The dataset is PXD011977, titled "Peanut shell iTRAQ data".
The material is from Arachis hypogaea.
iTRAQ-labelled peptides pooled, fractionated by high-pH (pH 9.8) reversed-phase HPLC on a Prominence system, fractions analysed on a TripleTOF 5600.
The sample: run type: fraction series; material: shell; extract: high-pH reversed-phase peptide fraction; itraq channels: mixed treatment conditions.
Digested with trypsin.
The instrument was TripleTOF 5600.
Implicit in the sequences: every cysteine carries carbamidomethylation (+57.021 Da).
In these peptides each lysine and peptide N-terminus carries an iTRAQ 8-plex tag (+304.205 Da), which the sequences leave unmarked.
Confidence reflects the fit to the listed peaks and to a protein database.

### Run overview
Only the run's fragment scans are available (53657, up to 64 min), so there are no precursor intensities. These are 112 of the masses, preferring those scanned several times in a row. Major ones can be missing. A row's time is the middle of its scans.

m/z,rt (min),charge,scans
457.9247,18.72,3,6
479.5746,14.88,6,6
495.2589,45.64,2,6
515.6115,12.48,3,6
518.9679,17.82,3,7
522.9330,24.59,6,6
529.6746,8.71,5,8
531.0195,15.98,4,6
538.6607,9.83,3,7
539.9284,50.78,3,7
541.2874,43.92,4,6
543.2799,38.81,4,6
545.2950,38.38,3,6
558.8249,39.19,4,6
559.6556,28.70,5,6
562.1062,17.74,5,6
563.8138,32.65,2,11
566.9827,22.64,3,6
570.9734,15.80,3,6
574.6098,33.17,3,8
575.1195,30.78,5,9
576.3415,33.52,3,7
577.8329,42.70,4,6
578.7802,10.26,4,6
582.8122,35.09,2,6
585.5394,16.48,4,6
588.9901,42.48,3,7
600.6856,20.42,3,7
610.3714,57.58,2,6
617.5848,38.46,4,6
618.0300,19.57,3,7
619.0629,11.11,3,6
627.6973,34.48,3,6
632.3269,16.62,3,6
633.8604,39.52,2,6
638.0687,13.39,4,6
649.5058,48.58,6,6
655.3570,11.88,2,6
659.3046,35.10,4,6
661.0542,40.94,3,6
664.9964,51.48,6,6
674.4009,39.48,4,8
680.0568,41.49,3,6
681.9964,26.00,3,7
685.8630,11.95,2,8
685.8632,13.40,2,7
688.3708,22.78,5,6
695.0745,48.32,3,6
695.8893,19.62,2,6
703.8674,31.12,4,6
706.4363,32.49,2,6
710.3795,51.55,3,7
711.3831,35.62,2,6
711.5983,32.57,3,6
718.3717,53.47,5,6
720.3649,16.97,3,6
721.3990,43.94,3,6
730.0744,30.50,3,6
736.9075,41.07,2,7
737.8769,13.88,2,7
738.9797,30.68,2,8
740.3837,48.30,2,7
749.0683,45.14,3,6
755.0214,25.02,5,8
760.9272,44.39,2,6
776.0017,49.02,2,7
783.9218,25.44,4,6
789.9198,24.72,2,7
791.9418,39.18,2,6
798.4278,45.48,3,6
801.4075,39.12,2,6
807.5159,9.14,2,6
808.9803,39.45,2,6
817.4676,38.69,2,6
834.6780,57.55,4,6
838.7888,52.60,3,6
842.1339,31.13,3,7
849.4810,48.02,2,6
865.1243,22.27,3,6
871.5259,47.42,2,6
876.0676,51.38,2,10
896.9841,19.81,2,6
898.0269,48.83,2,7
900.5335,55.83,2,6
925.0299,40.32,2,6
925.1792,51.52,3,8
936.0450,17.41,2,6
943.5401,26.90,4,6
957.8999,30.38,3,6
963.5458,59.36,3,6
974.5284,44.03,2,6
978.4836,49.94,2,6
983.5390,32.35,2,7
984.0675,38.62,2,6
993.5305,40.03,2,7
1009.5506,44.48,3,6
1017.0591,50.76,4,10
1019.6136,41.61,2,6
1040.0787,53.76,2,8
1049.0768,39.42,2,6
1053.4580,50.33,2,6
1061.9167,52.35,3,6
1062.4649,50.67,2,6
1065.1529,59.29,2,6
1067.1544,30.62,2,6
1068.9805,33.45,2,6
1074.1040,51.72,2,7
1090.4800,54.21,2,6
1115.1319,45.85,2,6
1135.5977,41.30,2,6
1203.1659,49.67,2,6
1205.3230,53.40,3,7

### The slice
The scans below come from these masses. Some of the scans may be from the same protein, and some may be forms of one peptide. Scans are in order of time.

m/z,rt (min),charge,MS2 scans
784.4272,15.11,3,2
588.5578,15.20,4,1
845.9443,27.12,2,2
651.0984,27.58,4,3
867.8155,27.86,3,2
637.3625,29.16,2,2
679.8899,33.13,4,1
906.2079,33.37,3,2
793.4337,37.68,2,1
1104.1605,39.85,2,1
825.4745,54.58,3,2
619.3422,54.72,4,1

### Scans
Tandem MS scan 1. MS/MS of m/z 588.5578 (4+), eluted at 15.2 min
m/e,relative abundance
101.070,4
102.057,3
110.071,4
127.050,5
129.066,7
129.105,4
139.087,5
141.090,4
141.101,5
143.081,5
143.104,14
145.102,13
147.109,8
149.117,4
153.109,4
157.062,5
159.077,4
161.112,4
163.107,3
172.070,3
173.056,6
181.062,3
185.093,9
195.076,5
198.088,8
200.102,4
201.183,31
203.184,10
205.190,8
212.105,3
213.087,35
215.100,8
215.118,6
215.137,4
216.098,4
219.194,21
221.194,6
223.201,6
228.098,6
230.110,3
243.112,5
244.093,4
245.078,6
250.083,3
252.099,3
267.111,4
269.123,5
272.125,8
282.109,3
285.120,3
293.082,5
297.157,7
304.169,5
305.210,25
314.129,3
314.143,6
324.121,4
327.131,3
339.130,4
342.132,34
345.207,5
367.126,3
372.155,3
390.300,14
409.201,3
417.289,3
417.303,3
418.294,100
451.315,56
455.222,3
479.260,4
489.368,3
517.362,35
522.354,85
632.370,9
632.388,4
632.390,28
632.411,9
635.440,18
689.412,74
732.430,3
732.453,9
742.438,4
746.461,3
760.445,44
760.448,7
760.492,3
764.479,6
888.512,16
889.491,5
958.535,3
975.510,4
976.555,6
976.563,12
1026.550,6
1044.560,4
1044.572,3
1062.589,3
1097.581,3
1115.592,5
Proposed sequence: IVDGAQSSAAGNPDEIAK (confidence 0.99)
From: Pyrophosphate--fructose 6-phosphate 1-phosphotransferase subunit beta (PFP-BETA, A0A445EL27)
Ion assignments: {"418.294": "b1", "522.354": "y2", "689.412": "b4", "451.315": "y1", "213.087": "internal PD", "517.362": "b2", "632.390": "b3", "305.210": "intact tag", "635.440": "y3", "888.512": "b6", "390.300": "a1", "976.563": "y6", "185.093": "internal PD-CO", "732.453": "a5", "272.125": "internal VDG", "215.100": "internal VD", "198.088": "internal QS-H2O", "760.448": "b5", "129.066": "internal GA", "314.143": "internal AAGN", "173.056": "internal DG", "764.479": "y4", "245.078": "internal DE", "143.081": "internal AA", "269.123": "internal GNP", "1115.592": "b9-H2O", "244.093": "internal DGA", "200.102": "internal AQ", "216.098": "internal QS", "742.438": "b5-H2O", "159.077": "internal SA", "1044.560": "b8-H2O", "101.070": "imm. Q", "958.535": "y6-H2O", "746.461": "y4-H2O", "172.070": "internal GN", "327.131": "internal NPD", "489.368": "a2"}

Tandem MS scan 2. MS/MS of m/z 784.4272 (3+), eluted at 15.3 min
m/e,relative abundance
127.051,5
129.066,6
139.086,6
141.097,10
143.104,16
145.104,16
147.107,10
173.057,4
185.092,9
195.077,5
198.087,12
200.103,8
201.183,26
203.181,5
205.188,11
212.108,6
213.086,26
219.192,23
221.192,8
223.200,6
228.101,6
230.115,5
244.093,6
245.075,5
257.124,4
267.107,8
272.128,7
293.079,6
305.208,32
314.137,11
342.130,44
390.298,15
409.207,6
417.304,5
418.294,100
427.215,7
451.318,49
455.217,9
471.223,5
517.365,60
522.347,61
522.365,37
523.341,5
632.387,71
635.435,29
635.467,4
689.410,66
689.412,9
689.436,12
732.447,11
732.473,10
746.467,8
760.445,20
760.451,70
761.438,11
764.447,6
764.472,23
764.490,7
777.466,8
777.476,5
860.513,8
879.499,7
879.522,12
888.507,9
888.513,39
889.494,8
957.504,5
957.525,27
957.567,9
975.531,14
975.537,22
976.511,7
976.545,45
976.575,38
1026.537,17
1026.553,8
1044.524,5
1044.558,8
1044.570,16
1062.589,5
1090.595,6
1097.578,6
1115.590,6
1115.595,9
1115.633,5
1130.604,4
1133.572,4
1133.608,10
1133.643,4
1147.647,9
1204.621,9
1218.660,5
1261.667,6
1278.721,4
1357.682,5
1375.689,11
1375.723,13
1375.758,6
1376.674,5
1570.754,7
Same neutral mass as scan 1, at another charge and at about the same time. Shared peaks include scan 1's b4, b5, b6, y1, y2, y3, y4 and y6.
Proposed sequence: IVDGAQSSAAGNPDEIAK (confidence 0.99)
From: Pyrophosphate--fructose 6-phosphate 1-phosphotransferase subunit beta (PFP-BETA, A0A445EL27)
Ion assignments: {"418.294": "b1", "632.387": "b3", "760.451": "b5", "522.347": "y2", "517.365": "b2", "451.318": "y1", "342.130": "internal PDE", "976.575": "y6", "635.435": "y3", "957.525": "b7-H2O", "213.086": "internal PD", "975.537": "b7", "390.298": "a1", "1375.723": "b12", "1133.608": "b9", "185.092": "internal PD-CO", "689.412": "b4", "1115.595": "b9-H2O", "888.507": "b6", "1147.647": "y8", "1044.558": "b8-H2O", "746.467": "y4-H2O", "200.103": "internal AQ", "860.513": "a6", "764.490": "y4", "879.499": "y5", "1570.754": "b14-NH3", "1261.667": "b11", "1090.595": "y7", "129.066": "internal GA", "244.093": "internal DGA", "1357.682": "b12-H2O", "1218.660": "y9", "1062.589": "b8", "245.075": "internal DE", "1130.604": "y8-NH3", "173.057": "internal DG", "257.124": "internal GAQ"}

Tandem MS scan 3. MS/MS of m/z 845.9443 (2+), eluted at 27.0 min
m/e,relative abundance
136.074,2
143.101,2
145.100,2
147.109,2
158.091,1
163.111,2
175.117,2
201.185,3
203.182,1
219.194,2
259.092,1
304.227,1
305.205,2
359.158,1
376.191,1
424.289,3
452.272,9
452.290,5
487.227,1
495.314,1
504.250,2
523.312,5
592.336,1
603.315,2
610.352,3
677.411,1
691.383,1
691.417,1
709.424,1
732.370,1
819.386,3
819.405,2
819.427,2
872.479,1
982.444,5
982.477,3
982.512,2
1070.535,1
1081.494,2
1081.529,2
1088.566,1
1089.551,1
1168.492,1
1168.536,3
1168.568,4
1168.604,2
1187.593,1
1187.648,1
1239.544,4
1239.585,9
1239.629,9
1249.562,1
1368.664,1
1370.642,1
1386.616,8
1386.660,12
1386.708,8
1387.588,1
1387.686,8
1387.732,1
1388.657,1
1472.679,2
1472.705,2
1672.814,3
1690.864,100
Proposed sequence: FASVYSEVQNSR (confidence 0.99)
From: Pyrophosphate--fructose 6-phosphate 1-phosphotransferase subunit beta (PFP-BETA, A0A445EL27)
Ion assignments: {"1690.864": "p", "1239.585": "y11", "452.272": "b1", "523.312": "b2", "982.444": "y8", "1168.568": "y10", "610.352": "b3", "819.386": "y7", "424.289": "a1", "603.315": "y5", "1081.529": "y9", "504.250": "y4", "136.074": "imm. Y", "175.117": "y1", "487.227": "y4-NH3", "376.191": "y3", "709.424": "b4", "872.479": "b5", "1088.566": "b7", "158.091": "y1-NH3", "495.314": "a2", "592.336": "b3-H2O", "732.370": "y6", "691.417": "b4-H2O", "1187.648": "b8", "1070.535": "b7-H2O"}

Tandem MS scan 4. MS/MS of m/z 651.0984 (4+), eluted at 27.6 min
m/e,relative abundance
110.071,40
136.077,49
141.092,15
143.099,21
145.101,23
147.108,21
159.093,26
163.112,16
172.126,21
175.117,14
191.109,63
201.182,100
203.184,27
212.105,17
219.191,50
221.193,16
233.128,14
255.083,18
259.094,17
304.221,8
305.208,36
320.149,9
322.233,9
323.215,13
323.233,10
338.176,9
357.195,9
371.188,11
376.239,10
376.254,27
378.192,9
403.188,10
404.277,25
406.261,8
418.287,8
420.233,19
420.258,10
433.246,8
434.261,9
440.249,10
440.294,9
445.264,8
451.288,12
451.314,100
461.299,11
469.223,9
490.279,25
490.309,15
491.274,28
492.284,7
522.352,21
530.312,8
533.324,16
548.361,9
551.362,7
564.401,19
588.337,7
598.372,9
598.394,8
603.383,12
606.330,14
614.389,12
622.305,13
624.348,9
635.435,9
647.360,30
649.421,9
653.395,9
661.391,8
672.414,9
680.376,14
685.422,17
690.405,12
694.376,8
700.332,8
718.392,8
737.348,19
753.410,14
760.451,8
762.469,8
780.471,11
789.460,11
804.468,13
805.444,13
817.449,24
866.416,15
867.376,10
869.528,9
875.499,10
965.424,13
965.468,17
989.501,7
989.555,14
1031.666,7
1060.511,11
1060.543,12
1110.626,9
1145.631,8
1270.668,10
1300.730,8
Proposed sequence: ANLSNANLEGALATGNTSFK (confidence 0.90)
From: Thylakoid lumenal 15 kDa protein (Ahy_B03g063062, A0A444ZW84)
Ion assignments: {"451.314": "y1", "376.254": "b1", "685.422": "y3", "989.555": "b7", "804.468": "b5", "603.383": "b3", "690.405": "b4", "875.499": "b6", "1270.668": "b10-H2O", "672.414": "b4-H2O", "598.394": "y2"}

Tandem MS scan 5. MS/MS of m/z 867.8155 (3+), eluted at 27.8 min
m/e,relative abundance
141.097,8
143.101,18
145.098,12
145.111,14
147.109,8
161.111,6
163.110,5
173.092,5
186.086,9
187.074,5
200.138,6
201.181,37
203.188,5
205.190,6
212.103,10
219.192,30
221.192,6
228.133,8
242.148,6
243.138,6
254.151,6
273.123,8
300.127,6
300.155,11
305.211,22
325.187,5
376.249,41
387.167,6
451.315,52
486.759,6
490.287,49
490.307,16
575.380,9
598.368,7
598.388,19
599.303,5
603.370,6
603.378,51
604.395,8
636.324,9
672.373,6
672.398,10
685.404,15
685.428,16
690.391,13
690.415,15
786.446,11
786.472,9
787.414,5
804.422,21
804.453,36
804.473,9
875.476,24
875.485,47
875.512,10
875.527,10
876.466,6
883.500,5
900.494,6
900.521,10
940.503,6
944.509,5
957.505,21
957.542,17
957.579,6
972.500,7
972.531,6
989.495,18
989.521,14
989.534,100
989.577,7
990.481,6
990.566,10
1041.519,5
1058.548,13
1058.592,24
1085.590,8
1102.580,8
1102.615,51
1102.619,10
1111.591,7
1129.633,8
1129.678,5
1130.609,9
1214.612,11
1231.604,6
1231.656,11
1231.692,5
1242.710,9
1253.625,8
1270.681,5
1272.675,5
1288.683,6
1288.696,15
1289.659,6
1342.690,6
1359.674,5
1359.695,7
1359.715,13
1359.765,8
Same neutral mass as scan 4, in a different charge state and at about the same time. The peaks in common include that scan's b3, b4, b5, b6, b7, y1, y2 and y3.
Proposed sequence: ANLSNANLEGALATGNTSFK (confidence 0.99)
From: Thylakoid lumenal 15 kDa protein (Ahy_B03g063062, A0A444ZW84)
Ion assignments: {"989.534": "b7", "451.315": "y1", "1102.615": "b8", "603.378": "b3", "490.287": "b2", "875.485": "b6", "376.249": "b1", "804.453": "b5", "1058.592": "y7", "305.211": "intact tag", "598.388": "y2", "957.542": "y6", "685.428": "y3", "690.415": "b4", "1359.715": "b11", "145.098": "internal AT-CO", "1231.656": "b9", "300.155": "internal LEG", "786.446": "b5-H2O", "1214.612": "b9-NH3", "672.398": "b4-H2O", "900.521": "y5", "1242.710": "y9", "186.086": "internal NA", "786.472": "y4", "575.380": "a3", "1129.633": "y8", "228.133": "internal NL", "1085.590": "b8-NH3", "1111.591": "y8-H2O", "972.500": "b7-NH3", "200.138": "internal NL-CO", "1342.690": "b11-NH3", "242.148": "internal GAL", "1288.683": "b10", "940.503": "y6-NH3", "787.414": "b5-NH3", "173.092": "internal AT", "1270.681": "b10-H2O"}

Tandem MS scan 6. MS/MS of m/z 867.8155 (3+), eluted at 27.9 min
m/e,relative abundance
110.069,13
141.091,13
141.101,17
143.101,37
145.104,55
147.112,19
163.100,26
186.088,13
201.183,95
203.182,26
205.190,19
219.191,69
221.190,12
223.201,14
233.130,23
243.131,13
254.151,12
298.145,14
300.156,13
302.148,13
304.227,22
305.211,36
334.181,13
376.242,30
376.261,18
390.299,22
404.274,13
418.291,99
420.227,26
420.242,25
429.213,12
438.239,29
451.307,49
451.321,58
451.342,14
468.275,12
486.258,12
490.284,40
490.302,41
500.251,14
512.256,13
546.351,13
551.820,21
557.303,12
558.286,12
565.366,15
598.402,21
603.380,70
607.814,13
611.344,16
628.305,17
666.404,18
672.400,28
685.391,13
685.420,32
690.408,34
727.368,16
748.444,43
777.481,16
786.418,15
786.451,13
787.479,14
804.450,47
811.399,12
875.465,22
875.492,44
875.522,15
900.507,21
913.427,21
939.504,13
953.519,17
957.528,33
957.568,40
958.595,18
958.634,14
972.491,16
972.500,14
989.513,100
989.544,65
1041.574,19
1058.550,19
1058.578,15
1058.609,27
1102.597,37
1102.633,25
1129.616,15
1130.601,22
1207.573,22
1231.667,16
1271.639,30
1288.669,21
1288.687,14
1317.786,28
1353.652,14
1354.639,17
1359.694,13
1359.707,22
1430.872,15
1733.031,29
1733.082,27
The same precursor as scan 5 and at about the same time. Recurring here: scan 5's b10, b11, y1, y3, y5, y6, y7 and y8.
Proposed sequence: ANLSNANLEGALATGNTSFK (confidence 0.99)
From: Thylakoid lumenal 15 kDa protein (Ahy_B03g063062, A0A444ZW84)
Ion assignments: {"603.380": "b3", "989.544": "b7", "451.321": "y1", "804.450": "b5", "875.492": "b6", "490.284": "b2", "305.211": "intact tag", "690.408": "b4", "957.528": "y6", "685.420": "y3", "1271.639": "b10-NH3", "672.400": "b4-H2O", "1102.633": "b8", "1359.707": "b11", "900.507": "y5", "1231.667": "b9", "1058.578": "y7", "1129.616": "y8", "972.500": "b7-NH3", "1288.687": "b10", "939.504": "y6-H2O", "300.156": "internal LEG", "786.451": "y4", "429.213": "internal NLSN"}

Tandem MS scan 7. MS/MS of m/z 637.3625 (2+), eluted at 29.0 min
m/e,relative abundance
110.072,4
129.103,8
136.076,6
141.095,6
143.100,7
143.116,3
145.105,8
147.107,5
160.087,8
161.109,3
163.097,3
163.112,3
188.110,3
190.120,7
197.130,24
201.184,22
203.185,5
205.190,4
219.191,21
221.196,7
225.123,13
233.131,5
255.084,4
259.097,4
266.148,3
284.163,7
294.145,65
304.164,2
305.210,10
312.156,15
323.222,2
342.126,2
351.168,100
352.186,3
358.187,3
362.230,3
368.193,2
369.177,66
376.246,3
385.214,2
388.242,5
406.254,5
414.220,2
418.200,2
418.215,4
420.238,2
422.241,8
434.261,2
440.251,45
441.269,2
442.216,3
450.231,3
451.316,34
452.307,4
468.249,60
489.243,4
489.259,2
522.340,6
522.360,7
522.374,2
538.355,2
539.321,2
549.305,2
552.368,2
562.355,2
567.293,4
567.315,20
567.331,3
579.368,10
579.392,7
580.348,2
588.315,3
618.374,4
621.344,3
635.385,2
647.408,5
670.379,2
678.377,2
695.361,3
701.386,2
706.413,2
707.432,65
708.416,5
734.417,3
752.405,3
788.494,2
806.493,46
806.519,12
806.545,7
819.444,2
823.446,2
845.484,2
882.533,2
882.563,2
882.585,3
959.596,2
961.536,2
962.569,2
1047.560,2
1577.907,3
Proposed sequence: DFAGGAK (confidence 0.50)
From: BTB domain-containing protein (Ahy_A07g036883, A0A445CH83), if the peptide is right
Ion assignments: {"707.432": "y5", "451.316": "y1", "567.315": "b2", "579.368": "y3", "305.210": "intact tag", "522.360": "y2", "695.361": "b4", "549.305": "b2-H2O", "562.355": "y3-NH3", "420.238": "b1", "539.321": "a2"}

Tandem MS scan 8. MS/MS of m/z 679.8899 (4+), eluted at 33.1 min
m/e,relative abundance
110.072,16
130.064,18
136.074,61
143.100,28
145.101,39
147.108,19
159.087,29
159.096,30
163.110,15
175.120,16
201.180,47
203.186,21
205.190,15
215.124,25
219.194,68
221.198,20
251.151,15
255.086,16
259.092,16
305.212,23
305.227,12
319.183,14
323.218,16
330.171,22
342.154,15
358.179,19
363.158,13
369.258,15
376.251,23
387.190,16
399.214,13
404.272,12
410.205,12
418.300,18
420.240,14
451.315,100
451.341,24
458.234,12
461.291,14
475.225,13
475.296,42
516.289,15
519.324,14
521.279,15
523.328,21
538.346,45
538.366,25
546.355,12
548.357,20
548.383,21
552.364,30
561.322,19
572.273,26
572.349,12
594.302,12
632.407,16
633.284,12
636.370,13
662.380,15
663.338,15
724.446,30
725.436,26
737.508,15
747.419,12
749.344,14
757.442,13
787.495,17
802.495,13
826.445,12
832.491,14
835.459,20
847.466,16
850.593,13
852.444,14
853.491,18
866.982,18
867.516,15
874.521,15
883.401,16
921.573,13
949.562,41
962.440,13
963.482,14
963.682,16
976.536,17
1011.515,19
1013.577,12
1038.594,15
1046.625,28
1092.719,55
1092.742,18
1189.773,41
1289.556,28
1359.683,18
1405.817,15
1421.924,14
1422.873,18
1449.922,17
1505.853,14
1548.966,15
Proposed sequence: KLLEPPYVDSLEWSK (confidence 0.50) / KLLEPPYVDSIEWSK (confidence 0.50)
From: Probable 6-phosphogluconolactonase (Ahy_B09g098674, A0A444XRV6)
Ion assignments for the first candidate: {"451.315": "y1", "136.074": "imm. Y", "1092.719": "b4", "538.346": "y2", "1189.773": "b5", "572.273": "internal PPYVD", "725.436": "b7++", "305.212": "intact tag", "835.459": "y4-H2O", "963.682": "b3", "737.508": "b1", "369.258": "b1++", "1548.966": "b8", "832.491": "b9++", "850.593": "b2"}

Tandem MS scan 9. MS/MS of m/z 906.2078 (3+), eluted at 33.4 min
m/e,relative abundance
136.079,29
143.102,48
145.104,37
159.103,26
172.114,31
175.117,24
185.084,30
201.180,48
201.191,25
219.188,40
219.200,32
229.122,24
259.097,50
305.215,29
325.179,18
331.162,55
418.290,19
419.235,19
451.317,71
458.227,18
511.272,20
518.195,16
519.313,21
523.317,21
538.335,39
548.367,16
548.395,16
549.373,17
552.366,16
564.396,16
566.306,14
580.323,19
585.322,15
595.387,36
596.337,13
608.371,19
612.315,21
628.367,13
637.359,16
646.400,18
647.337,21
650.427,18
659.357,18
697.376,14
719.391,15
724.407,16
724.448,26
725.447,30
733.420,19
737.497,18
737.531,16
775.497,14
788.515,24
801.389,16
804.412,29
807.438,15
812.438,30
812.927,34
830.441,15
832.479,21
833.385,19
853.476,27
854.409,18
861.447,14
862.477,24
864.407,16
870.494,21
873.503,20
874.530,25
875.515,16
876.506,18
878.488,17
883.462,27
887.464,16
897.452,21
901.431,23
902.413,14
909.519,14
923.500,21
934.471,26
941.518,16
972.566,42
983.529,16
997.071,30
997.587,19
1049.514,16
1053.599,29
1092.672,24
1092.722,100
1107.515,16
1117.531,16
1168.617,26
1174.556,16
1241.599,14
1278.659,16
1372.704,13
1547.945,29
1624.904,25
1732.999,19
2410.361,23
Proposed sequence: KLLEPPYVDSLEWSK (confidence 0.50) / KLLEPPYVDSIEWSK (confidence 0.50)
From: Probable 6-phosphogluconolactonase (Ahy_B09g098674, A0A444XRV6)
Ion assignments for the first candidate: {"1092.722": "b4", "451.317": "y1", "595.387": "b5++", "812.927": "y11++", "725.447": "b7++", "997.071": "b12++", "804.412": "y11-NH3++", "853.476": "y4", "1168.617": "y7", "1732.999": "b10-H2O"}

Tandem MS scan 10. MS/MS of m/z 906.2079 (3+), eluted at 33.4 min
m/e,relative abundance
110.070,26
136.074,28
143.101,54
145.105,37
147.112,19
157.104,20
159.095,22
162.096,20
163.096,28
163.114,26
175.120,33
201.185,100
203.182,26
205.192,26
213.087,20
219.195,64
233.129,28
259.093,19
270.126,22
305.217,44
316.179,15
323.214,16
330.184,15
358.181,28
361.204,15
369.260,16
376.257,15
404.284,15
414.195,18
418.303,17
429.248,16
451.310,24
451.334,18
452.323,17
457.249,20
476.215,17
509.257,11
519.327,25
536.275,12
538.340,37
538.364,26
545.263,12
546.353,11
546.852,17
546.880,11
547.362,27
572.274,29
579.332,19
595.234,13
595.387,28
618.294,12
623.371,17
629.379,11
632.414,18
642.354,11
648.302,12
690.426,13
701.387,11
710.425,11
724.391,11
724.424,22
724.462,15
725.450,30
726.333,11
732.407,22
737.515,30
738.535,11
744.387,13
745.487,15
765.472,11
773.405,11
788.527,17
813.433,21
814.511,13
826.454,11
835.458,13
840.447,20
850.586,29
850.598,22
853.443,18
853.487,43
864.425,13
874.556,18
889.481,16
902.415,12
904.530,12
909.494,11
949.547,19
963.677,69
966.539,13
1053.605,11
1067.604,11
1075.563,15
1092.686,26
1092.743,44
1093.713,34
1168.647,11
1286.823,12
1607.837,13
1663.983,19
Proposed sequence: KLLEPPYVDSLEWSK (confidence 0.50) / KLLEPPYVDSIEWSK (confidence 0.50)
From: Probable 6-phosphogluconolactonase (Ahy_B09g098674, A0A444XRV6)
Ion assignments for the first candidate: {"963.677": "b3", "1092.743": "b4", "853.487": "y4", "538.340": "y2", "737.515": "b1", "725.450": "b7++", "572.274": "internal PPYVD", "595.387": "b5++", "136.074": "imm. Y", "451.310": "y1", "724.424": "y3", "850.598": "b2", "949.547": "y5-NH3", "1663.983": "b9", "369.260": "b1++", "966.539": "y5", "835.458": "y4-H2O", "1607.837": "y11-NH3", "1286.823": "b6", "1053.605": "y6"}

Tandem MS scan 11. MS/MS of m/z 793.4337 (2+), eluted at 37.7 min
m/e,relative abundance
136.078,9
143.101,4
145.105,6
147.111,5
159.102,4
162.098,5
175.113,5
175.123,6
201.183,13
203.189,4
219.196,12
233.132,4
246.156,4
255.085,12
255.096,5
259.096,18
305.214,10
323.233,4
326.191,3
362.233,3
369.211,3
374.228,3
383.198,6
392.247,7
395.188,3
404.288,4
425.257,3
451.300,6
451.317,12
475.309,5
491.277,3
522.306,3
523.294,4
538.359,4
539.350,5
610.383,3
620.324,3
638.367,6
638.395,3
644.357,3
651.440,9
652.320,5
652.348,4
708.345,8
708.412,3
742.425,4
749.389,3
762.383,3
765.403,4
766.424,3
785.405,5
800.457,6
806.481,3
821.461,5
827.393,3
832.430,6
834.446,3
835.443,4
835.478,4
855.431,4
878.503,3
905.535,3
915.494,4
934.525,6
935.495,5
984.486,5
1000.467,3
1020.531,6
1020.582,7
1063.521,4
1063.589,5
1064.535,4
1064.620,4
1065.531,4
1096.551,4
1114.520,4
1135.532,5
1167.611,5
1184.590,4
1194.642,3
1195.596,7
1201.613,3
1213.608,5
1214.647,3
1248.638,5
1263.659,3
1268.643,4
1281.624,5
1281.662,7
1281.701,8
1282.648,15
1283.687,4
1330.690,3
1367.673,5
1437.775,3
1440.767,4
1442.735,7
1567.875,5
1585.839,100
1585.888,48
Proposed sequence: SMELLGEIYAR (confidence 0.90)
From: ERAD-associated E3 ubiquitin-protein ligase component HRD3A (Ahy_A03g010729, A0A445DNC3)
Ion assignments: {"305.214": "intact tag", "136.078": "imm. Y", "392.247": "b1", "175.123": "y1", "934.525": "y8", "1063.589": "y9", "652.320": "b3", "821.461": "y7", "246.156": "y2", "765.403": "b4", "523.294": "b2", "1194.642": "y10", "522.306": "y4", "878.503": "b5"}

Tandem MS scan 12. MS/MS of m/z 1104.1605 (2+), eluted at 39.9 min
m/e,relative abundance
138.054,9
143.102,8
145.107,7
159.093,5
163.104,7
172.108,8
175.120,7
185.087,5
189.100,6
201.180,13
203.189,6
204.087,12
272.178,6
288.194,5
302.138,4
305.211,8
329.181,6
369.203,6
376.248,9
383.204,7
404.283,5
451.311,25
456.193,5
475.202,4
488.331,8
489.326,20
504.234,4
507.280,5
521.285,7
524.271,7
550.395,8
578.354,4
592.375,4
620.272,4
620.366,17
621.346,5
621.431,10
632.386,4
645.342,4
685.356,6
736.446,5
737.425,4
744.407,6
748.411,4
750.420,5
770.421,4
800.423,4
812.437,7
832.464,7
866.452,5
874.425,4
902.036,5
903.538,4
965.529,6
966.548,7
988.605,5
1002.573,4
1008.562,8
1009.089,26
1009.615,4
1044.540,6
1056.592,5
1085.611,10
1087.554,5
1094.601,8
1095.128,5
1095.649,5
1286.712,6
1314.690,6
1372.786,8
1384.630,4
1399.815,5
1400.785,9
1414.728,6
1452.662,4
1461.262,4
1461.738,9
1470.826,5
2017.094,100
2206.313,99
Proposed sequence: AIMPDIVNQLAN(+0.98)AVK at M+1 (confidence 0.55) / AIMPDIVNQLANAVK at M+2 (confidence 0.35)
From: GDSL esterase/lipase (Ahy_A10g050466, A0A445B9I7)
Ion assignments for the first candidate: {"451.311": "y1", "489.326": "b2", "620.366": "b3", "621.431": "y3", "376.248": "b1", "305.211": "intact tag", "550.395": "y2", "832.464": "b5", "1286.712": "b9", "1095.128": "p-NH3++", "1399.815": "b10", "1470.826": "b11", "736.446": "y4", "903.538": "y6-NH3", "592.375": "a3"}

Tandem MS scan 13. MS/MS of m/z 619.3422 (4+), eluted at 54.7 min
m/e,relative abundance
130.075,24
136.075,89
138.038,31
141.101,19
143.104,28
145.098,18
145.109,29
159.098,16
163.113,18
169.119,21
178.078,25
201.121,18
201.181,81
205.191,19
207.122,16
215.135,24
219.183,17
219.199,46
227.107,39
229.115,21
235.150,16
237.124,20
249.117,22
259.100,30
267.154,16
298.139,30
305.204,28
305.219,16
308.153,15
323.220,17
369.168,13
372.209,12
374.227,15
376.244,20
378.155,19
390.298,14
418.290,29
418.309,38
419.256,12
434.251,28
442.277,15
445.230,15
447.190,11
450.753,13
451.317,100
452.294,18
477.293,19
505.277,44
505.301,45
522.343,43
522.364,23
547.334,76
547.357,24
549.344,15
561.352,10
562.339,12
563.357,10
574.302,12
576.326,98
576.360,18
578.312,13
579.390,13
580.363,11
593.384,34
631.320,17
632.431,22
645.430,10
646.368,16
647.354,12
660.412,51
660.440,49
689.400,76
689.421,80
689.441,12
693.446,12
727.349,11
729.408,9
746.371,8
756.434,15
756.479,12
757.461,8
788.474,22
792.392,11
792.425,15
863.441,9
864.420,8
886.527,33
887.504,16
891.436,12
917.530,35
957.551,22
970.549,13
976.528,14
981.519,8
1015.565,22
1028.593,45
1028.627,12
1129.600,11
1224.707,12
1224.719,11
Proposed sequence: IELPEAAITYVDVYAAK (confidence 0.99)
From: GDSL esterase/lipase (Ahy_A10g050466, A0A445B9I7)
Ion assignments: {"451.317": "y1", "136.075": "imm. Y", "547.334": "b2", "660.412": "b3", "1028.593": "b7", "593.384": "y3", "886.527": "b5", "298.139": "internal PEA", "418.290": "b1", "522.364": "y2", "957.551": "b6", "632.431": "a3", "576.360": "y3-NH3", "390.298": "a1", "970.549": "y6", "1224.719": "b9-H2O"}

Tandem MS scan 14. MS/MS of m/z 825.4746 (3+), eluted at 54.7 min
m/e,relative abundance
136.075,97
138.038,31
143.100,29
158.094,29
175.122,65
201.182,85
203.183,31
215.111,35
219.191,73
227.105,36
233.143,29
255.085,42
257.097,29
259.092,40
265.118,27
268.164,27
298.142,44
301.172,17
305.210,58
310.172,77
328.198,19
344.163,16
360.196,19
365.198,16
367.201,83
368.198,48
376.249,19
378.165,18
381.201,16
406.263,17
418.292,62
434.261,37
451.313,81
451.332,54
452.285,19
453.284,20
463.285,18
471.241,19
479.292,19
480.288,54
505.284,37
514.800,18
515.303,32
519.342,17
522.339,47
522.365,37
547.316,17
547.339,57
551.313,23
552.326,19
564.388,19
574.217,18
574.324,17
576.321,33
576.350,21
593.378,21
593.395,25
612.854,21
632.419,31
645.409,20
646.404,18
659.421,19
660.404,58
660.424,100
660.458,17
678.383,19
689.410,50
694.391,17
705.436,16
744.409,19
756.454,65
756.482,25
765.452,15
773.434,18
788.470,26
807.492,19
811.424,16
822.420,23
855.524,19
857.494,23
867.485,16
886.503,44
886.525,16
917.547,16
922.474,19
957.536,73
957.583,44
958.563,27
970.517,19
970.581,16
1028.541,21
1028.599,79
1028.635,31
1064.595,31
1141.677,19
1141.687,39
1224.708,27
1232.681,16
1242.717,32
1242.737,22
The same neutral mass as scan 13, at another charge and at about the same time. Recurring here: that scan's b1, b2, b3, b5, b7, y1, y2 and y3.
Proposed sequence: IELPEAAITYVDVYAAK (confidence 0.99)
From: GDSL esterase/lipase (Ahy_A10g050466, A0A445B9I7)
Ion assignments: {"660.424": "b3", "136.075": "imm. Y", "451.313": "y1", "1028.599": "b7", "756.454": "y4", "418.292": "b1", "305.210": "intact tag", "547.339": "b2", "298.142": "internal PEA", "522.365": "y2", "1242.717": "b9", "632.419": "a3", "1224.708": "b9-H2O", "593.395": "y3", "1141.677": "b8", "855.524": "y5", "378.165": "internal YVD", "519.342": "a2", "886.525": "b5", "1232.681": "y8"}

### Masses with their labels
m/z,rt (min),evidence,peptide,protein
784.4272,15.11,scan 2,IVDGAQSSAAGNPDEIAK,PFP-BETA
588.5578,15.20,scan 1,IVDGAQSSAAGNPDEIAK,PFP-BETA
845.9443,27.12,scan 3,FASVYSEVQNSR,PFP-BETA
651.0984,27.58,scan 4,ANLSNANLEGALATGNTSFK,Thylakoid lumenal 15 kDa protein (A0A444ZW84)
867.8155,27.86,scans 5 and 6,ANLSNANLEGALATGNTSFK,Thylakoid lumenal 15 kDa protein (A0A444ZW84)
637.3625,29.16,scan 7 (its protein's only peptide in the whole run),DFAGGAK (uncertain),"BTB domain-containing protein (A0A445CH83), if the peptide is right (rests on one peptide)"
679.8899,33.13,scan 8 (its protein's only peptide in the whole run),KLLEPPYVDSLEWSK (I or L uncertain),Probable 6-phosphogluconolactonase (A0A444XRV6) (rests on one peptide)
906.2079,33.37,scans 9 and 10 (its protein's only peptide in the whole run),KLLEPPYVDSLEWSK (I or L uncertain),Probable 6-phosphogluconolactonase (A0A444XRV6) (rests on one peptide)
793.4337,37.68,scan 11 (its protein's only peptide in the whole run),SMELLGEIYAR,ERAD-associated E3 ubiquitin-protein ligase component HRD3A (A0A445DNC3) (rests on one peptide)
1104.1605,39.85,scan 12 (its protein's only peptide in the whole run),AIMPDIVNQLAN(+0.98)AVK at M+1 (uncertain),GDSL esterase/lipase (A0A445B9I7) (rests on one peptide)
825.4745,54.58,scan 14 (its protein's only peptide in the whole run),IELPEAAITYVDVYAAK,GDSL esterase/lipase (A0A445B9I7) (rests on one peptide)
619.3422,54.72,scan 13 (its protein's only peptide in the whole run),IELPEAAITYVDVYAAK,GDSL esterase/lipase (A0A445B9I7) (rests on one peptide)

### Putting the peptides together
- Scans 1, 2 and 3: 2 peptides of Pyrophosphate--fructose 6-phosphate 1-phosphotransferase subunit beta (PFP-BETA, A0A445EL27). These scans cover residues 25-36 and 53-70 of its 568 residues.
- Scans 12, 13 and 14: 2 peptides of GDSL esterase/lipase (Ahy_A10g050466, A0A445B9I7). These scans cover residues 196-210 and 275-291 of its 383 residues.